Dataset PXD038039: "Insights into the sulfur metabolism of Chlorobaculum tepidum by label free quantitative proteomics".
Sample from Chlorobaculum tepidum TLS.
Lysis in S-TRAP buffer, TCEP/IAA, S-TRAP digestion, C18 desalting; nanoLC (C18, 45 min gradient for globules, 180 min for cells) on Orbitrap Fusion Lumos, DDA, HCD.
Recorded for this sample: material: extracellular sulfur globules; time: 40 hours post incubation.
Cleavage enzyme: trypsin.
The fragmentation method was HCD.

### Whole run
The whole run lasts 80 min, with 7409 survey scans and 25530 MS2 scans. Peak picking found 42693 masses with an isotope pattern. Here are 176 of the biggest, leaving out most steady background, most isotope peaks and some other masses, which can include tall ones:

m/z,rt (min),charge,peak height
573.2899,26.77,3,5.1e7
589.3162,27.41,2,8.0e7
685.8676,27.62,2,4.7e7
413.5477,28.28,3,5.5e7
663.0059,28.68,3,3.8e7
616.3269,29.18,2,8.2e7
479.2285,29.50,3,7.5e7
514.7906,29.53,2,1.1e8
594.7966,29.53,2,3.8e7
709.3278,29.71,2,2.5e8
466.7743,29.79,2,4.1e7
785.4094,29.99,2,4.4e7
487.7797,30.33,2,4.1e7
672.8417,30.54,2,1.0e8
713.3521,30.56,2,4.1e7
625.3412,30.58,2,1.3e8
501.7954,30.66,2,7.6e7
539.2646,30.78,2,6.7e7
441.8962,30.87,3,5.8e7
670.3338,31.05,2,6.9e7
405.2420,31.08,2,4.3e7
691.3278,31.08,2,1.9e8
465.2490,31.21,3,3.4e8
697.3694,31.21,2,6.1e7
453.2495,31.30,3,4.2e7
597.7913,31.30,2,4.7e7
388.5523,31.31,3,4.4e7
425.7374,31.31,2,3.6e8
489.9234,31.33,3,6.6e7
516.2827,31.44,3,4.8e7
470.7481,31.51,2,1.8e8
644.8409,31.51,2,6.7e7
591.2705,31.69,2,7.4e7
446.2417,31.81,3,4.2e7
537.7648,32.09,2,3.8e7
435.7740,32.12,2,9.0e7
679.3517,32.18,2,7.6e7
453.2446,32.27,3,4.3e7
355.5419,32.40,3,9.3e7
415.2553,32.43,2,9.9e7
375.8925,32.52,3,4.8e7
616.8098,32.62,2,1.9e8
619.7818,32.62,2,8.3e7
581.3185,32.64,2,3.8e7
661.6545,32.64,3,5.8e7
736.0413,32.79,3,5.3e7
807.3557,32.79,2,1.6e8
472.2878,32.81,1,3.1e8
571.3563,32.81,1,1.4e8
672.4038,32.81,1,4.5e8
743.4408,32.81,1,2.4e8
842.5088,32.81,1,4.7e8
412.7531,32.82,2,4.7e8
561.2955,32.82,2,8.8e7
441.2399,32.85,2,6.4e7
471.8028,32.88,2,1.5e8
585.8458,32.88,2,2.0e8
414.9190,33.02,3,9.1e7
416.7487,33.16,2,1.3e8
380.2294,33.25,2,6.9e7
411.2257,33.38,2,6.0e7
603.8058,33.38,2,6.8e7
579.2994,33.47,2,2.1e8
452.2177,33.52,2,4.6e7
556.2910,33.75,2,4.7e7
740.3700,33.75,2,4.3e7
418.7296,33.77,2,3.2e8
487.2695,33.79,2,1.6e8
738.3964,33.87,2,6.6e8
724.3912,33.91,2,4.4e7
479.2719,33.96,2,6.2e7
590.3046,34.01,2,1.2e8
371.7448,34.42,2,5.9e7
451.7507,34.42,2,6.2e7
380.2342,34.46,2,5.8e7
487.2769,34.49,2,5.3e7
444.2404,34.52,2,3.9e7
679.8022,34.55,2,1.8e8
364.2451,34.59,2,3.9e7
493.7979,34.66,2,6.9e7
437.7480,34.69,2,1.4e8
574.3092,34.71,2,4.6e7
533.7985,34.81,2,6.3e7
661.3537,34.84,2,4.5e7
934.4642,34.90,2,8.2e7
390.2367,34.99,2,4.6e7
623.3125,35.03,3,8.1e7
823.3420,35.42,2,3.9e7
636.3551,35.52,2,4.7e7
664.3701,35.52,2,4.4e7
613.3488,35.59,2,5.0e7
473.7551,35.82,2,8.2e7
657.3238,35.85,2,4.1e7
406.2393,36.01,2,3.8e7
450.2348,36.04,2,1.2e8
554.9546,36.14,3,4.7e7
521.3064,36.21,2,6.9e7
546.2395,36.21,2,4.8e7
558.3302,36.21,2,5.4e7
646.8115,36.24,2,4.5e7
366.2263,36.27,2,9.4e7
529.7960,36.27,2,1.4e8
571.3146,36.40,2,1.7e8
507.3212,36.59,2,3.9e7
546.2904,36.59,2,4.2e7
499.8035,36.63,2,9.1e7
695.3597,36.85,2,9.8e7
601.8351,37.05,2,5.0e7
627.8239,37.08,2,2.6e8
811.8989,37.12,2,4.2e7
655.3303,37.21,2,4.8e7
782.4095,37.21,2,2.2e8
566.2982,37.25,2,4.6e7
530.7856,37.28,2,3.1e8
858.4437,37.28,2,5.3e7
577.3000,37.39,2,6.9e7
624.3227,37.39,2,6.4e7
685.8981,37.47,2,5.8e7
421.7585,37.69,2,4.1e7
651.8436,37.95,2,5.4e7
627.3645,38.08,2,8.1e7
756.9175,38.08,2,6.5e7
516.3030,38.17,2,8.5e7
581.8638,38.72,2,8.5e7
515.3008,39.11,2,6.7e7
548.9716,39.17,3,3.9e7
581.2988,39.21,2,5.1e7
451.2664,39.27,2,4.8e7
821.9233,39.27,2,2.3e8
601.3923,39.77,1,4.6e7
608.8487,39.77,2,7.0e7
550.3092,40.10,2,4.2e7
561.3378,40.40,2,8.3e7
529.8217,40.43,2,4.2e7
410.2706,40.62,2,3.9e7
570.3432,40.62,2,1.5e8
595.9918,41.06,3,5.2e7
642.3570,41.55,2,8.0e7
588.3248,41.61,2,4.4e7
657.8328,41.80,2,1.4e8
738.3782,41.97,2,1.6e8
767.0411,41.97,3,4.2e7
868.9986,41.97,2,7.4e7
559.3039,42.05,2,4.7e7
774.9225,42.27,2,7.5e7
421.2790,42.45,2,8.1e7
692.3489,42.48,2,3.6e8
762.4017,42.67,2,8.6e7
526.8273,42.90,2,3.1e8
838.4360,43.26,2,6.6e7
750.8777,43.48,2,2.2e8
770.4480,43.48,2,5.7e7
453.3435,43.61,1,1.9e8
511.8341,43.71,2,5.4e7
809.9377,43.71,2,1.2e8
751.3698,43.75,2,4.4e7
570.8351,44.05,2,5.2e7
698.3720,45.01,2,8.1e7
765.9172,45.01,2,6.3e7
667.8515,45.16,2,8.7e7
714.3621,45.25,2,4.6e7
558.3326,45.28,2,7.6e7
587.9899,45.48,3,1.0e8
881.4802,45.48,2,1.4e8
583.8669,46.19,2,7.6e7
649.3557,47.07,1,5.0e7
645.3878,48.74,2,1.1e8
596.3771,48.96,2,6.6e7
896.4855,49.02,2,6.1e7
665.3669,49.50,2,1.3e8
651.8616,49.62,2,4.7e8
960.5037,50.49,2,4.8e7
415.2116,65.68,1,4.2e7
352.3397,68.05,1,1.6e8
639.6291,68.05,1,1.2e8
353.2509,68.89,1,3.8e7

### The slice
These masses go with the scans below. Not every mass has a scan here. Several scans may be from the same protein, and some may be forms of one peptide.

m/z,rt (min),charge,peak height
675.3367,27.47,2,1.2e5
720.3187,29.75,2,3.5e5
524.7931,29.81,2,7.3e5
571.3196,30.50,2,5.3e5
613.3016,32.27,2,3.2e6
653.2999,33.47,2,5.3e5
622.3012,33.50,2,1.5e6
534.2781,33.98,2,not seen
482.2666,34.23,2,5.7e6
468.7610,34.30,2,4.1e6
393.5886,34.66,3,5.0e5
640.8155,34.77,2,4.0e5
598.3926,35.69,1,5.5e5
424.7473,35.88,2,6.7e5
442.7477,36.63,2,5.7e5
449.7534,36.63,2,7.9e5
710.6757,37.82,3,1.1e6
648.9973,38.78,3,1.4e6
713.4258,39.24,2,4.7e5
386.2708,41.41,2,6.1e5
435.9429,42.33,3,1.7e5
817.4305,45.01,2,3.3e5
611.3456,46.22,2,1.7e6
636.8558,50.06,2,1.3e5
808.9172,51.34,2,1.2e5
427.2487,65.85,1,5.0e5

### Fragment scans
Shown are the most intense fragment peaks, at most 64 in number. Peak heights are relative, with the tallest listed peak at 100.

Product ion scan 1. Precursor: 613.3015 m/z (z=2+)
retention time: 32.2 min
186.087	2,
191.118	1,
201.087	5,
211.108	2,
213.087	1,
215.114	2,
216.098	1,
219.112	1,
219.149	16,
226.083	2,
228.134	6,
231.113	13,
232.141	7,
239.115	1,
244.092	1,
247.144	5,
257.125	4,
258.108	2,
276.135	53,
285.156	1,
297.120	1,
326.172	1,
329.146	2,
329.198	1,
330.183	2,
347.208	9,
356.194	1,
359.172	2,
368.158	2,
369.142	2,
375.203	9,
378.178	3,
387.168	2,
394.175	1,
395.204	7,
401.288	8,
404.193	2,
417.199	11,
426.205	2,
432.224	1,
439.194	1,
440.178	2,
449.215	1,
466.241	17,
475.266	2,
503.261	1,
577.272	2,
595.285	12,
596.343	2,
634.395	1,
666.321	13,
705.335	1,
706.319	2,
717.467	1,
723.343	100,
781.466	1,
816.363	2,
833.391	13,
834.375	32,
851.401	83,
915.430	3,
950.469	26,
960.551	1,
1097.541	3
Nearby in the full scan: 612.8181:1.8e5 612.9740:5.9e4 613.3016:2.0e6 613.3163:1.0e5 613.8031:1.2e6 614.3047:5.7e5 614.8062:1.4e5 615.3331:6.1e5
Sequences that fit:
1. GAFVQGAEAYGR: 99%
Identified fragments:
mz,ion
186.087,QG internal
191.118,AF-CO internal
201.087,AE internal
215.114,y2-NH3+
219.112,AF internal
219.149,FV-CO internal
228.134,VQ internal
232.141,y2+
247.144,FV internal
257.125,QGA internal
258.108,GAE internal
276.135,b3+
285.156,VQG internal
329.146,GAEA internal
347.208,a4+
356.194,VQGA internal
375.203,b4+
378.178,y3-NH3+
395.204,y3+
417.199,y8-H2O++
426.205,y8++
432.224,FVQG internal
449.215,y4-NH3+
466.241,y4+
475.266,a5+
503.261,b5+
577.272,y5-H2O+
595.285,y5+
666.321,y6+
705.335,y7-H2O+
706.319,y7-NH3+
723.343,y7+
833.391,y8-H2O+
834.375,y8-NH3+
851.401,y8+
950.469,y9+
1097.541,y10+

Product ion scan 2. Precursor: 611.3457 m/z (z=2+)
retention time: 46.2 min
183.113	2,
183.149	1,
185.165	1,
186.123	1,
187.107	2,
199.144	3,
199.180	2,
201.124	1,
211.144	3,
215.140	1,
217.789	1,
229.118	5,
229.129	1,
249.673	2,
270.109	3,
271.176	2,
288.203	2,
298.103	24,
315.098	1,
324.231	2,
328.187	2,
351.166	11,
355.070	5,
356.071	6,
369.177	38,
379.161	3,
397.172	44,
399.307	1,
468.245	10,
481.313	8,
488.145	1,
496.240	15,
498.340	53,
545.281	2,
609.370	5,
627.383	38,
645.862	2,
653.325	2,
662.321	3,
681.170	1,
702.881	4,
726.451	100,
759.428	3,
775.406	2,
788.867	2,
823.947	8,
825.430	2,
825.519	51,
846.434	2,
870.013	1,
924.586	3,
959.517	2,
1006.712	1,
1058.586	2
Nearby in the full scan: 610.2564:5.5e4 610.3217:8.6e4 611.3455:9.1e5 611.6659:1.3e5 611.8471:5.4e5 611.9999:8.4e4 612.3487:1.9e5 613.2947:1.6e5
Sequences that fit:
1. [Gln->pyro-Glu]-QGEVVVEPLIR: 99%
Identified fragments:
mz,ion
183.149,PL-CO internal
199.144,VV internal
201.124,EV-CO internal
211.144,PL internal
229.118,EV internal
270.109,a3+
271.176,y2-NH3+
288.203,y2+
298.103,b3+
324.231,PLI internal
328.187,EVV internal
369.177,a4+
379.161,b4-H2O+
397.172,b4+
468.245,a5+
481.313,y4-NH3+
496.240,b5+
498.340,y4+
609.370,y5-H2O+
627.383,y5+
726.451,y6+
825.519,y7+
924.586,y8+

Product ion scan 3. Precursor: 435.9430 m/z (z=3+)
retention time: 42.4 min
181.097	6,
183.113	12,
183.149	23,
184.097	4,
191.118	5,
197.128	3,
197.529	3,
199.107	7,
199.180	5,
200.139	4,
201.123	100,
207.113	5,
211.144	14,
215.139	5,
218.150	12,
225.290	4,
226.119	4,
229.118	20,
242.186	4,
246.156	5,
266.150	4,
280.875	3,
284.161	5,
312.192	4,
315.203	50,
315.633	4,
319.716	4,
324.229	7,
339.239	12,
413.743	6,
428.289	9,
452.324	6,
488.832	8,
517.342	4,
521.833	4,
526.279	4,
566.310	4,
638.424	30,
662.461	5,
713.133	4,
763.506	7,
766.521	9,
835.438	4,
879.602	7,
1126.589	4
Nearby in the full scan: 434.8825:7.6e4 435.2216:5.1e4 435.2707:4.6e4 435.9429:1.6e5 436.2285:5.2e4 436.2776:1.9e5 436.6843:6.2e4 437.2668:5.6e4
Sequences that fit:
1. DLTPLKPLLPAK: 99%
Identified fragments:
mz,ion
181.097,TP-H2O internal
183.149,PL-CO internal
197.128,LT-H2O internal
199.107,TP internal
200.139,y2-H2O+
201.123,a2+
211.144,PL internal
215.139,LT internal
218.150,y2+
229.118,b2+
242.186,LK internal
312.192,LTP internal
315.203,y3+
319.716,y6++
324.229,PLL internal
339.239,PLK internal
428.289,y4+
452.324,LKPL internal
488.832,y9++
638.424,y6+
662.461,PLKPLL internal
766.521,y7+
879.602,y8+

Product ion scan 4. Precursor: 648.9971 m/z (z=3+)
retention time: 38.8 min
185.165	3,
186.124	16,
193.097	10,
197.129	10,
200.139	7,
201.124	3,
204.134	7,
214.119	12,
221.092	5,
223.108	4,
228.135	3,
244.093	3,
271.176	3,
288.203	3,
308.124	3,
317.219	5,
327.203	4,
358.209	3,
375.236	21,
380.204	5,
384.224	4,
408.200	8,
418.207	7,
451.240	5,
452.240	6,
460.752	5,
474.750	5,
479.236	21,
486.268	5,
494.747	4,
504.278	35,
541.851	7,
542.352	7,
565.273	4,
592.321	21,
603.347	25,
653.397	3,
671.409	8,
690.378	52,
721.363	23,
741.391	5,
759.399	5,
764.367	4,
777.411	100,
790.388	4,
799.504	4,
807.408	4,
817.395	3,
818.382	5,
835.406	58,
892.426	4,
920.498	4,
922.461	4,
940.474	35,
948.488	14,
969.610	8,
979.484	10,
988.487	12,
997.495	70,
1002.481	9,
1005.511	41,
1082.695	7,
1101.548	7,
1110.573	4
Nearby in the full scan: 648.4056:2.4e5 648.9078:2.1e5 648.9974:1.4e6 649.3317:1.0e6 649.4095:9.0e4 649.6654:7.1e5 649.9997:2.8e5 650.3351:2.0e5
Sequences that fit:
1. AAQHALENLGYSSVESIR: 99%
Identified fragments:
mz,ion
193.097,GY-CO internal
200.139,NL-CO internal
201.124,SI internal
221.092,GY internal
228.135,NL internal
244.093,EN internal
271.176,y2-NH3+
288.203,y2+
308.124,GYS internal
358.209,y3-NH3+
375.236,y3+
380.204,y7-H2O++
408.200,b4+
418.207,b8++
451.240,a5+
474.750,b9++
479.236,b5+
486.268,y4-H2O+
494.747,b10-NH3++
504.278,y4+
592.321,b6+
603.347,y5+
690.378,y6+
721.363,b7+
759.399,y7-H2O+
777.411,y7+
807.408,a8+
817.395,b8-H2O+
818.382,b8-NH3+
835.406,b8+
920.498,a9+
922.461,y8-H2O+
940.474,y8+
948.488,b9+
979.484,y9-H2O+
988.487,b10-NH3+
997.495,y9+
1005.511,b10+
1110.573,y10+

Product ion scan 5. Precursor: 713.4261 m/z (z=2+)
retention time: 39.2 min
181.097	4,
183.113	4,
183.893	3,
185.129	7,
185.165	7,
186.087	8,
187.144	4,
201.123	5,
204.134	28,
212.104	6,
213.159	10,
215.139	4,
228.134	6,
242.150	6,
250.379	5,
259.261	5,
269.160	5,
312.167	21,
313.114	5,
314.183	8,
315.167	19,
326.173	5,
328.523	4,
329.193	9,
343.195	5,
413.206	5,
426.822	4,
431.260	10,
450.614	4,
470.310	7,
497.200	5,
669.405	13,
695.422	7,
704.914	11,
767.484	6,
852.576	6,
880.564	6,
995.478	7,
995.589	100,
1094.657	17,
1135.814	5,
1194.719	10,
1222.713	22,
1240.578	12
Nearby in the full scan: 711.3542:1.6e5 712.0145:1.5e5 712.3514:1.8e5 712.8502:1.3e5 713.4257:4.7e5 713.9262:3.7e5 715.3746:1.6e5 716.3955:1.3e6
Sequences that fit:
1. VTLRPSILDVQGK: 99%
Identified fragments:
mz,ion
183.113,b2-H2O+
186.087,QG internal
187.144,TL-CO internal
201.123,b2+
204.134,y2+
215.139,TL internal
228.134,VQ internal
314.183,y3-H2O+
315.167,y3-NH3+
431.260,y4+
470.310,b4+
704.914,precursor-NH3++
767.484,b7+
880.564,b8+
995.589,b9+
1094.657,b10+
1194.719,a11+
1222.713,b11+

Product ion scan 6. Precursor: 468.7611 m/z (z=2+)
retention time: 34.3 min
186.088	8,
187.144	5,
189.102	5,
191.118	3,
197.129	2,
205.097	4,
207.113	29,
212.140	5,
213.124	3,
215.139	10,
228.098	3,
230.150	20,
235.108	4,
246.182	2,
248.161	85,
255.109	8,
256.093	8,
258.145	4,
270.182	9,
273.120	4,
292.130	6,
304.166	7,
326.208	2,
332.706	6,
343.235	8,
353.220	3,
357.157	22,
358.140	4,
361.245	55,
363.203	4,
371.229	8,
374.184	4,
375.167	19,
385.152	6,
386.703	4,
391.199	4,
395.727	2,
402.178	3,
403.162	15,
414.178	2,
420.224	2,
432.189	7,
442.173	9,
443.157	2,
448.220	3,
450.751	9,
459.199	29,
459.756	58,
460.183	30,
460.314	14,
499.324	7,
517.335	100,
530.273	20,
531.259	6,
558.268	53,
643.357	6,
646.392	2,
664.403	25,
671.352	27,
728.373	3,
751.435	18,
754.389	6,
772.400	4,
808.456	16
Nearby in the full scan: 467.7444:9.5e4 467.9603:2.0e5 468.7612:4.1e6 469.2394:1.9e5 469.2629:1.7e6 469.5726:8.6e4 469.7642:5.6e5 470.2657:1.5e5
Sequences that fit:
1. QGSFGVLTK: 99%
Identified fragments:
mz,ion
186.088,b2+
187.144,LT-CO internal
197.129,LT-H2O internal
205.097,FG internal
207.113,SF-CO internal
215.139,LT internal
230.150,y2-H2O+
235.108,SF internal
248.161,y2+
255.109,b3-H2O+
256.093,b3-NH3+
270.182,GVL internal
273.120,b3+
292.130,GSF internal
304.166,FGV internal
332.706,y6++
343.235,y3-H2O+
361.245,y3+
371.229,GVLT internal
391.199,SFGV internal
395.727,y8-H2O++
402.178,b4-H2O+
403.162,b4-NH3+
459.199,b5-H2O+
459.756,precursor-H2O++
460.183,b5-NH3+
460.314,y4+
499.324,y5-H2O+
517.335,y5+
558.268,b6-H2O+
646.392,y6-H2O+
664.403,y6+
671.352,b7-H2O+
751.435,y7+
772.400,b8-H2O+
808.456,y8+

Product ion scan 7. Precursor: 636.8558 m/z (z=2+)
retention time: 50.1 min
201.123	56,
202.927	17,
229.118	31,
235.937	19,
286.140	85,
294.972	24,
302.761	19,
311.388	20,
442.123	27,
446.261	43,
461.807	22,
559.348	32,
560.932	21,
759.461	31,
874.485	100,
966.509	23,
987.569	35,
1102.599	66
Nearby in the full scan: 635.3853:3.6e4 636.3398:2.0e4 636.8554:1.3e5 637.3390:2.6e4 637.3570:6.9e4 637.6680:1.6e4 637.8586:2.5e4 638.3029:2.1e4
Sequences that fit:
1. SLDLDGIIAEVK: 80%
Identified fragments:
mz,ion
201.123,b2+
446.261,y4+
559.348,y5+

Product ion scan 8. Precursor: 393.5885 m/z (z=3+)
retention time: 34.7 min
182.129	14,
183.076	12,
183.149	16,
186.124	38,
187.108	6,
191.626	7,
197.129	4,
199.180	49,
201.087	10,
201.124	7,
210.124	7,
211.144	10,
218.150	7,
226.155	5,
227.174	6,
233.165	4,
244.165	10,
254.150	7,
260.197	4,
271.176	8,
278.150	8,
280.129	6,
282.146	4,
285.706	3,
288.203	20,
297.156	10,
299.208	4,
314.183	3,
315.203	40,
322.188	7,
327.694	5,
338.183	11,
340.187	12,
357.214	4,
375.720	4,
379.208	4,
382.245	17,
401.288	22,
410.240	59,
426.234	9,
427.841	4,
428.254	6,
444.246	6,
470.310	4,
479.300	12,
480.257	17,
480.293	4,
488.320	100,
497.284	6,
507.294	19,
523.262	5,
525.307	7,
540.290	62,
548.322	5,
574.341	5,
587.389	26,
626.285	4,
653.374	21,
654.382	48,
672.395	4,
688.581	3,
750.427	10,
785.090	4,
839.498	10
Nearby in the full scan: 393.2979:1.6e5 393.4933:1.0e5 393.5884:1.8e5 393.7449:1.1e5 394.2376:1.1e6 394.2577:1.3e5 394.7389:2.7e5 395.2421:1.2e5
Sequences that fit:
1. LIIGKPIEPAK: 99%
Identified fragments:
mz,ion
199.180,a2+
201.124,y2-NH3+
218.150,y2+
227.174,b2+
299.208,IGK internal
315.203,y3+
327.694,y6++
340.187,PIE internal
426.234,y4-H2O+
444.246,y4+
654.382,y6+
839.498,y8+

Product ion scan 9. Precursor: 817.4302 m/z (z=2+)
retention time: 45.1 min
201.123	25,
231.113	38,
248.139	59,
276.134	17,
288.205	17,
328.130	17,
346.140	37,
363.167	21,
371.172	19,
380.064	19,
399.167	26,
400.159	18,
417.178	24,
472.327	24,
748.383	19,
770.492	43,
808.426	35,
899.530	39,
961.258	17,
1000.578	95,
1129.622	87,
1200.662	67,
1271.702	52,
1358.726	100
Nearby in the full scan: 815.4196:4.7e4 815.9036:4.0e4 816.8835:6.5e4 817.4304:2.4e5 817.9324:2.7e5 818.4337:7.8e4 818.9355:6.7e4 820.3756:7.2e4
Sequences that fit:
1. QFSAAETENAILALR: 99%
Identified fragments:
mz,ion
248.139,a2+
276.134,b2+
288.205,y2+
346.140,b3-NH3+
363.167,b3+
417.178,b4-NH3+
472.327,y4+
770.492,y7+
808.426,precursor-H2O++
899.530,y8+
1000.578,y9+
1129.622,y10+
1200.662,y11+
1271.702,y12+
1358.726,y13+

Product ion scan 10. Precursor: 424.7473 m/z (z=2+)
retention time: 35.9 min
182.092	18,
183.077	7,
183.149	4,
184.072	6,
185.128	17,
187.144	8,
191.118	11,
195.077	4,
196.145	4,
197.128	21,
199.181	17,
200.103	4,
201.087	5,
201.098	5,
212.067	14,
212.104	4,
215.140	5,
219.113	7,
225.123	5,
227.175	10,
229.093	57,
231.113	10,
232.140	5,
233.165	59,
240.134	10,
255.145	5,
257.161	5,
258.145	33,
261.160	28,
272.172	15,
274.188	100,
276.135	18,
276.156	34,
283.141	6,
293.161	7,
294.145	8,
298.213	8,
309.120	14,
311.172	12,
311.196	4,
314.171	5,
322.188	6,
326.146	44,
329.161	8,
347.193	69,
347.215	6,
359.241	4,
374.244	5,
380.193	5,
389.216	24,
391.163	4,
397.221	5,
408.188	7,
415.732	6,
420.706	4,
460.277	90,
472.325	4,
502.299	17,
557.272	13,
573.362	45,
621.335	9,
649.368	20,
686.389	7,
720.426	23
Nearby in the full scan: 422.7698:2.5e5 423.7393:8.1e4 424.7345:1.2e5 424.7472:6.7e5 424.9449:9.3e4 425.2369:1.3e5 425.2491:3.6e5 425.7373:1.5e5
Sequences that fit:
1. GAFIIAEK: 99%
Identified fragments:
mz,ion
258.145,y2-H2O+
276.135,b3+
276.156,y2+
298.213,IIA internal
314.171,IAE internal
347.193,y3+
374.244,FII internal
389.216,b4+
460.277,y4+
502.299,b5+
573.362,y5+
720.426,y6+

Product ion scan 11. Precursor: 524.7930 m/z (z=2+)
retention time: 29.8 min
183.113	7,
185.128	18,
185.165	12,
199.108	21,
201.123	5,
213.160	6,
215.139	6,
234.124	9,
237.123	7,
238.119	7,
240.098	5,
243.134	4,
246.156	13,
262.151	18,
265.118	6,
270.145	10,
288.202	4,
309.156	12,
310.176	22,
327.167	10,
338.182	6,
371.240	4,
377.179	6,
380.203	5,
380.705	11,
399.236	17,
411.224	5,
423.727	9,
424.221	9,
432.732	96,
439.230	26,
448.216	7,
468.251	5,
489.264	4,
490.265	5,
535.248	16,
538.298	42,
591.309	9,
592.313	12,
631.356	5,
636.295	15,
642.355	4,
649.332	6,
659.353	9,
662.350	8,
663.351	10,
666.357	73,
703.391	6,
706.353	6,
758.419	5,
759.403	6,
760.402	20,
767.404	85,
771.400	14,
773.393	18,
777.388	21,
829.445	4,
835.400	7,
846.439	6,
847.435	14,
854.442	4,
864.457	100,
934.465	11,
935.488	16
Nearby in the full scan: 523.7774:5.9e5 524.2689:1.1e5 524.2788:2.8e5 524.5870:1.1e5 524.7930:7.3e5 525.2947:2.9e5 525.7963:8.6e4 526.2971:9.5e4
Sequences that fit:
1. IAPTQVTYR: 99%
Identified fragments:
mz,ion
183.113,VT-H2O internal
185.128,b2+
199.108,PT internal
201.123,VT internal
237.123,TY-CO internal
265.118,TY internal
270.145,APT internal
309.156,PTQ-H2O internal
327.167,PTQ internal
338.182,y2+
423.727,y7-H2O++
424.221,y7-NH3++
432.732,y7++
439.230,y3+
468.251,y8++
538.298,y4+
649.332,y5-NH3+
666.357,y5+
767.404,y6+
846.439,y7-H2O+
847.435,y7-NH3+
864.457,y7+
935.488,y8+

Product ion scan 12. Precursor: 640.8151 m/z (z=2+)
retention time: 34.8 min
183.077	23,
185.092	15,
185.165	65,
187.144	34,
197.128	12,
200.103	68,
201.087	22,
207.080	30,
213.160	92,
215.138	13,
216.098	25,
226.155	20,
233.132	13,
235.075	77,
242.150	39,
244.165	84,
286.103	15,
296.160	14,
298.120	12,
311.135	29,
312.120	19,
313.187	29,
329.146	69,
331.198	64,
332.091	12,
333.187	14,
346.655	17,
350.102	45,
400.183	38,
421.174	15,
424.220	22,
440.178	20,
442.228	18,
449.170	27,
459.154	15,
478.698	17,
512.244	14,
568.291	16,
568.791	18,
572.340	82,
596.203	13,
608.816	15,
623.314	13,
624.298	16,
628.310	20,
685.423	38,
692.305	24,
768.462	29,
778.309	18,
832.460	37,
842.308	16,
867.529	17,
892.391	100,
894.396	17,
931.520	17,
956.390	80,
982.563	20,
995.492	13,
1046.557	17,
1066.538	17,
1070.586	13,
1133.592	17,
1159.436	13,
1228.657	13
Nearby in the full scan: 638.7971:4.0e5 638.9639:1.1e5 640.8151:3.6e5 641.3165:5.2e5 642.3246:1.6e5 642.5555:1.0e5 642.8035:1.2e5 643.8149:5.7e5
Sequences that fit:
1. M[Oxidation]SDVM[Oxidation]IGALSPK: 99%
Identified fragments:
mz,ion
207.080,a2+
226.155,y2-H2O+
235.075,b2+
242.150,IGA internal
244.165,y2+
286.103,b3-CH4SO+
313.187,y3-H2O+
331.198,y3+
332.091,b3-H2O+
350.102,b3+
421.174,a4+
449.170,b4+
572.340,y6+
596.203,b5+
608.816,precursor-CH4SO++
685.423,y7+
768.462,y8-CH4SO+
832.460,y8+
867.529,y9-CH4SO+
931.520,y9+
982.563,y10-CH4SO+
1046.557,y10+
1133.592,y11+

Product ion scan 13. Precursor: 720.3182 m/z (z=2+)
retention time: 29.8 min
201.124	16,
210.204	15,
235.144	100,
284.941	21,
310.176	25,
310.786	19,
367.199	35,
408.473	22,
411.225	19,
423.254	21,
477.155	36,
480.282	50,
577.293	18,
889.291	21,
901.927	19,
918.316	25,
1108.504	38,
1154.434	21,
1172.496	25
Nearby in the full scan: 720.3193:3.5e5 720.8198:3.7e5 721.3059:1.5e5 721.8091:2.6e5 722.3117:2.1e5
Sequences that fit: no peptide assigned

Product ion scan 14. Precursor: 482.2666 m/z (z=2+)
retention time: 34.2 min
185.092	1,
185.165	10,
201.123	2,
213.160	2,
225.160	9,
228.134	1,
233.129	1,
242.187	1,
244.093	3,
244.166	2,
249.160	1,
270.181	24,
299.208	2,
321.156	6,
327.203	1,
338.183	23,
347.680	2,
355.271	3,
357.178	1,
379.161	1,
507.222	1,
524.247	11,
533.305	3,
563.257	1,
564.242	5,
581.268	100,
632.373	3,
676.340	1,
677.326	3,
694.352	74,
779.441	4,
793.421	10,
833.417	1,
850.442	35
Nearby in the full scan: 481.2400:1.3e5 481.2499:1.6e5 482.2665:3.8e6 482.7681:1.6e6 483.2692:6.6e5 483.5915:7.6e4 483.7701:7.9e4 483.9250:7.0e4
Sequences that fit:
1. LGVIGGEYR: 99%
Identified fragments:
mz,ion
185.165,VI-CO internal
213.160,VI internal
228.134,IGG internal
242.187,a3+
244.093,GGE internal
270.181,b3+
321.156,y2-NH3+
327.203,GVIG internal
338.183,y2+
347.680,y6++
357.178,IGGE internal
507.222,y4-NH3+
524.247,y4+
563.257,y5-H2O+
564.242,y5-NH3+
581.268,y5+
676.340,y6-H2O+
677.326,y6-NH3+
694.352,y6+
793.421,y7+
833.417,y8-NH3+
850.442,y8+

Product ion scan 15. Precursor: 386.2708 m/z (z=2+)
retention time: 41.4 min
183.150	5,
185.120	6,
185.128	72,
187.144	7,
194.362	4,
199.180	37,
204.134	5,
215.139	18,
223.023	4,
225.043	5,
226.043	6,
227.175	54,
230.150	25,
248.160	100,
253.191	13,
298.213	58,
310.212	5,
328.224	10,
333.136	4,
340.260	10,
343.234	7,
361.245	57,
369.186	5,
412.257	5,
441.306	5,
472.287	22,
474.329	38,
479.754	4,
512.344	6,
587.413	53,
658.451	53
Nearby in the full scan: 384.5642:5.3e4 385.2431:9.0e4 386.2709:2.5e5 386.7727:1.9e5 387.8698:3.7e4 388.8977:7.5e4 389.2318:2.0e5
Sequences that fit:
1. LALLLTK: 99%
Identified fragments:
mz,ion
185.128,b2+
187.144,LT-CO internal
199.180,LL-CO internal
215.139,LT internal
227.175,LL internal
230.150,y2-H2O+
248.160,y2+
298.213,b3+
310.212,LLT-H2O internal
328.224,LLT internal
340.260,LLL internal
343.234,y3-H2O+
361.245,y3+
441.306,LLLT internal
474.329,y4+
587.413,y5+
658.451,y6+

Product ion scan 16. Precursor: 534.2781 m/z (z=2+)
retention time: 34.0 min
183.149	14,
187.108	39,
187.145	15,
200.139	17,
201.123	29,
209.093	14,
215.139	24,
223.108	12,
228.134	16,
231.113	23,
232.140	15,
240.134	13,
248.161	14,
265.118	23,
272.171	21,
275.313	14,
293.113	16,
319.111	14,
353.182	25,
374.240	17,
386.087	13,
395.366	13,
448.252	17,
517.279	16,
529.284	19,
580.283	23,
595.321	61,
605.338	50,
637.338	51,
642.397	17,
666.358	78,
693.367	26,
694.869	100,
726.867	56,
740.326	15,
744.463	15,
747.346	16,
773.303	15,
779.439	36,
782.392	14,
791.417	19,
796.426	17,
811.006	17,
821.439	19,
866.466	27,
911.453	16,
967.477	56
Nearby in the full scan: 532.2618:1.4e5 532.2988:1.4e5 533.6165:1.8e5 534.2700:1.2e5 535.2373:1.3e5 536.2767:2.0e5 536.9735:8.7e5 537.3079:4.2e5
Sequences that fit:
1. GSGSLAFSSVR: 99%
Identified fragments:
mz,ion
448.252,y4+
595.321,y5+
666.358,y6+
779.439,y7+
866.466,y8+

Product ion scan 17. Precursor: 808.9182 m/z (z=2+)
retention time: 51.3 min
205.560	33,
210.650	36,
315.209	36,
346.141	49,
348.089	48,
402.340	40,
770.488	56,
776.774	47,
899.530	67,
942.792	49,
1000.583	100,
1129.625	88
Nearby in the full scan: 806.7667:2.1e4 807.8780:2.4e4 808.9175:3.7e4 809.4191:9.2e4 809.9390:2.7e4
Relative to scan 9, the neutral mass is about 17.02 Da lighter. Recurring here: that scan's y7+, y8+, y9+ and y10+. Moved by the same mass: that scan's b3+ to 346.141.
Sequences that fit:
1. [Gln->pyro-Glu]-QFSAAETENAILALR: 90%
Identified fragments:
mz,ion
346.141,b3+
770.488,y7+
899.530,y8+
1000.583,y9+
1129.625,y10+

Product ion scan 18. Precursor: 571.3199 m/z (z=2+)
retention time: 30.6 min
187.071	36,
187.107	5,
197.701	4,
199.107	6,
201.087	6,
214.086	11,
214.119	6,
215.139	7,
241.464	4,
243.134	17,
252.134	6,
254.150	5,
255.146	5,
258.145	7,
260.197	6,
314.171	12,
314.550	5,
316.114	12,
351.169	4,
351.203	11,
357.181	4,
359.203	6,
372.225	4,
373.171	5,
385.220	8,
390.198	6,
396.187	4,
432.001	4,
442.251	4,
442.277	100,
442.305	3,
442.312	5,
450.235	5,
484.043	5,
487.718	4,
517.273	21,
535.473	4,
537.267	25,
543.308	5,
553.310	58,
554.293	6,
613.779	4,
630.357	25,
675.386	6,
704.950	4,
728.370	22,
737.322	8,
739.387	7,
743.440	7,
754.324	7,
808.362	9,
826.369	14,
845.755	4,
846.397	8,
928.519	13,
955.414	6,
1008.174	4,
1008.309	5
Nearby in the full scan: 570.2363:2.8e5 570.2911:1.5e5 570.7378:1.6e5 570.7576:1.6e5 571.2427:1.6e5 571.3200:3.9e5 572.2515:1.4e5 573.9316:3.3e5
Sequences that fit:
1. VNGQIIGTPSR: 90%
Identified fragments:
mz,ion
214.119,b2+
359.203,y3+
372.225,y7++
517.273,y5+
630.357,y6+
743.440,y7+
928.519,y9+

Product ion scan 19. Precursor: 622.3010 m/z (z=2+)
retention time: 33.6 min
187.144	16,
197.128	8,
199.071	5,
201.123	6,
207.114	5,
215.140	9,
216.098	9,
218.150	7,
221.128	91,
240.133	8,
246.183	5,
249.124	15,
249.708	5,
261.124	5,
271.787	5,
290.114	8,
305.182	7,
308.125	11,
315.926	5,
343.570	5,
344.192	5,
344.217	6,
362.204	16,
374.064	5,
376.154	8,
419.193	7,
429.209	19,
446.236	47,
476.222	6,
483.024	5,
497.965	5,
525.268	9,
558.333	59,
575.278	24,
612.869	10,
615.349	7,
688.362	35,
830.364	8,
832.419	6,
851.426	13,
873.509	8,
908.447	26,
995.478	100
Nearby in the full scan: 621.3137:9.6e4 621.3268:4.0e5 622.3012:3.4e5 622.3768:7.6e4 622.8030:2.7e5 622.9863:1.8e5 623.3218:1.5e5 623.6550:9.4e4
Sequences that fit:
1. TFSGYIEPSSR: 99%
Identified fragments:
mz,ion
221.128,a2+
249.124,b2+
290.114,SGY-H2O internal
308.125,SGY internal
429.209,y4-NH3+
446.236,y4+
575.278,y5+
688.362,y6+
851.426,y7+
908.447,y8+
995.478,y9+

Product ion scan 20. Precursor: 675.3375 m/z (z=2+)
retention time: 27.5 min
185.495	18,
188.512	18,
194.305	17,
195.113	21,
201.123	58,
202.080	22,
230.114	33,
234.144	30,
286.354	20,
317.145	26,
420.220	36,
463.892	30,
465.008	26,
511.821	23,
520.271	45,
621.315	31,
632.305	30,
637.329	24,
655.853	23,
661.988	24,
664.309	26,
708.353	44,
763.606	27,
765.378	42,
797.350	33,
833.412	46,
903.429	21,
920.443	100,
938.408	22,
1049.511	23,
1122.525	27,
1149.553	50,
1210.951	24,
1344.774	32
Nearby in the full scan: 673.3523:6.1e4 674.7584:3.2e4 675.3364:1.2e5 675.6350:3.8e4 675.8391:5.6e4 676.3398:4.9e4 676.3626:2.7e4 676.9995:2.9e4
Sequences that fit:
1. SITQSGLNESSAR: 85%
Identified fragments:
mz,ion
201.123,b2+
317.145,TQS internal
420.220,y4+
833.412,y8+
920.443,y9+
1149.553,y11+

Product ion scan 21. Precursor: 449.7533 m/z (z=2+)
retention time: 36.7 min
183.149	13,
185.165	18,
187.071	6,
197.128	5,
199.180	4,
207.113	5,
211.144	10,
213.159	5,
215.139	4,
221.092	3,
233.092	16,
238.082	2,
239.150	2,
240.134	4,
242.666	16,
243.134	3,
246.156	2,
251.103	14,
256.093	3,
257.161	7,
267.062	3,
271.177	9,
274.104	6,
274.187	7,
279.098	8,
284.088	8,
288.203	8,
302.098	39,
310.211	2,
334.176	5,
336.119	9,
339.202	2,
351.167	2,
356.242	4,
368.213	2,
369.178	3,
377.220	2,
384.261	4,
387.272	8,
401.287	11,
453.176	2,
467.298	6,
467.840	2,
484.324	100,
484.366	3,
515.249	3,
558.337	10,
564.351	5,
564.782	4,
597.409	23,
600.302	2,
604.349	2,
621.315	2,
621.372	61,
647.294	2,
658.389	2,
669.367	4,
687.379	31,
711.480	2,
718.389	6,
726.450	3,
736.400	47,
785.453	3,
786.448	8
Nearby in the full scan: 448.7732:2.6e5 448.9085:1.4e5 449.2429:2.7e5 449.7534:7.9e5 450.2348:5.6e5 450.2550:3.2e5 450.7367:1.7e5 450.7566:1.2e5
Sequences that fit:
1. DGELPIVR: 99%
Identified fragments:
mz,ion
242.666,y4++
257.161,y2-NH3+
274.104,a3+
274.187,y2+
284.088,b3-H2O+
302.098,b3+
310.211,PIV internal
387.272,y3+
467.298,y4-NH3+
484.324,y4+
597.409,y5+
726.450,y6+
Looks chimeric with: YDGYLLR [z=2] - b2+ 279.098, y2+ 288.203, b3+ 336.119, y3+ 401.287, y4+ 564.351, y5+ 621.372, y6+ 736.400

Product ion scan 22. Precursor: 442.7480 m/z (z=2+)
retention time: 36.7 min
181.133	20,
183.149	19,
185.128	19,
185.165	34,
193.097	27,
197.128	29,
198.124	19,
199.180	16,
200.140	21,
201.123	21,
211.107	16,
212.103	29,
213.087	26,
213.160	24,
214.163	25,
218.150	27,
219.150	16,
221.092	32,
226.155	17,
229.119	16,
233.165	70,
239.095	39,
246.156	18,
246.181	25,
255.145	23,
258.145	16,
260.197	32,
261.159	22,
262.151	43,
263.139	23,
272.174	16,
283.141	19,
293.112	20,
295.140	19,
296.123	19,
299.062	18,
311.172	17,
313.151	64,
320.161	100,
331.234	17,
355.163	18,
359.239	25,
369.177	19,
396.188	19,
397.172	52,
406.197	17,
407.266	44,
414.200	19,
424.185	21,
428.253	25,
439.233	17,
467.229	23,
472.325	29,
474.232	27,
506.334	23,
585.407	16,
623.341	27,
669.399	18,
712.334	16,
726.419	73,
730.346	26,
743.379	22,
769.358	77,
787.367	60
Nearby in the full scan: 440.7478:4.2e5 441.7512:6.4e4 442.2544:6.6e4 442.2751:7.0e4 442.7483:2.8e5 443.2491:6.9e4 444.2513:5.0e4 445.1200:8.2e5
Sequences that fit:
1. SAGYVFIK: 90%
Identified fragments:
mz,ion
260.197,y2+
407.266,y3+
506.334,y4+
669.399,y5+
726.419,y6+

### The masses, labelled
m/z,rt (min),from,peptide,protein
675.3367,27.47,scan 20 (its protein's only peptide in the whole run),SITQSGLNESSAR,hsdS-1 (rests on one peptide)
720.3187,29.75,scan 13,unassigned,-
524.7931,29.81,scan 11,IAPTQVTYR,Translocation and assembly module TamB C-terminal domain-containing protein (Q8KFW2)
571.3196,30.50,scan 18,VNGQIIGTPSR,Translocation and assembly module TamB C-terminal domain-containing protein (Q8KFW2)
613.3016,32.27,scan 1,GAFVQGAEAYGR,csmE
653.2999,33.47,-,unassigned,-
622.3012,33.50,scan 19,TFSGYIEPSSR,DNA polymerase III subunit delta (Q8KB46)
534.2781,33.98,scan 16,GSGSLAFSSVR,Translocation and assembly module TamB C-terminal domain-containing protein (Q8KFW2)
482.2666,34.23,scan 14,LGVIGGEYR,"Citrate lyase, subunit2 (Q8KDG2)"
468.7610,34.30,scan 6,QGSFGVLTK,"Citrate lyase, subunit2 (Q8KDG2)"
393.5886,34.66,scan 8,LIIGKPIEPAK,plsC
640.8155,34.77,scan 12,M[Oxidation]SDVM[Oxidation]IGALSPK,alanine dehydrogenase (Q8KEN6)
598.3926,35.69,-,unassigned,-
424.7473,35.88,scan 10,GAFIIAEK,plsC
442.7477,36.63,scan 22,SAGYVFIK,plsC
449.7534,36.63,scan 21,DGELPIVR,alanine dehydrogenase (Q8KEN6)
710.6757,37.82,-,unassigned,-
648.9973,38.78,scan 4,AAQHALENLGYSSVESIR,purS
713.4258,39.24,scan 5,VTLRPSILDVQGK,purS
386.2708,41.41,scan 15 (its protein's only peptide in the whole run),LALLLTK,Uncharacterized protein (Q8KE79) (rests on one peptide)
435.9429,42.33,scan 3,DLTPLKPLLPAK,Translocation and assembly module TamB C-terminal domain-containing protein (Q8KFW2)
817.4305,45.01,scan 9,QFSAAETENAILALR,DNA polymerase III subunit delta (Q8KB46)
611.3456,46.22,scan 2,[Gln->pyro-Glu]-QGEVVVEPLIR,"Citrate lyase, subunit2 (Q8KDG2)"
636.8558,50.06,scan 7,SLDLDGIIAEVK (uncertain),-
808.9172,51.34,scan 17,[Gln->pyro-Glu]-QFSAAETENAILALR,DNA polymerase III subunit delta (Q8KB46)
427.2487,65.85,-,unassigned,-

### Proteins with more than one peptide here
- Scans 2, 6 and 14: 3 peptides of Citrate lyase, subunit2 (CT1088, Q8KDG2). These scans cover residues 149-157, 167-175 and 348-358 of its 610 residues.
- Scans 3, 11, 16 and 18: 4 peptides of Translocation and assembly module TamB C-terminal domain-containing protein (CT0208, Q8KFW2). These scans cover residues 213-223, 648-659 and 1011-1030 of its 1505 residues.
- Scans 4 and 5: 2 peptides of Phosphoribosylformylglycinamidine synthase subunit PurS (purS, Q8KCS4). These scans cover residues 9-39 of its 84 residues.
- Scans 8, 10 and 22: 3 peptides of 1-acyl-sn-glycerol-3-phosphate acyltransferase (plsC, Q8KAW5). These scans cover residues 112-119, 163-170 and 201-211 of its 232 residues.
- Scans 9, 17 and 19: 2 peptides of DNA polymerase III subunit delta (CT1948, Q8KB46). These scans cover residues 170-180 and 304-318 of its 346 residues.
- Scans 12 and 21: 2 peptides of alanine dehydrogenase (CT0650, Q8KEN6). These scans cover residues 127-134 and 234-245 of its 377 residues.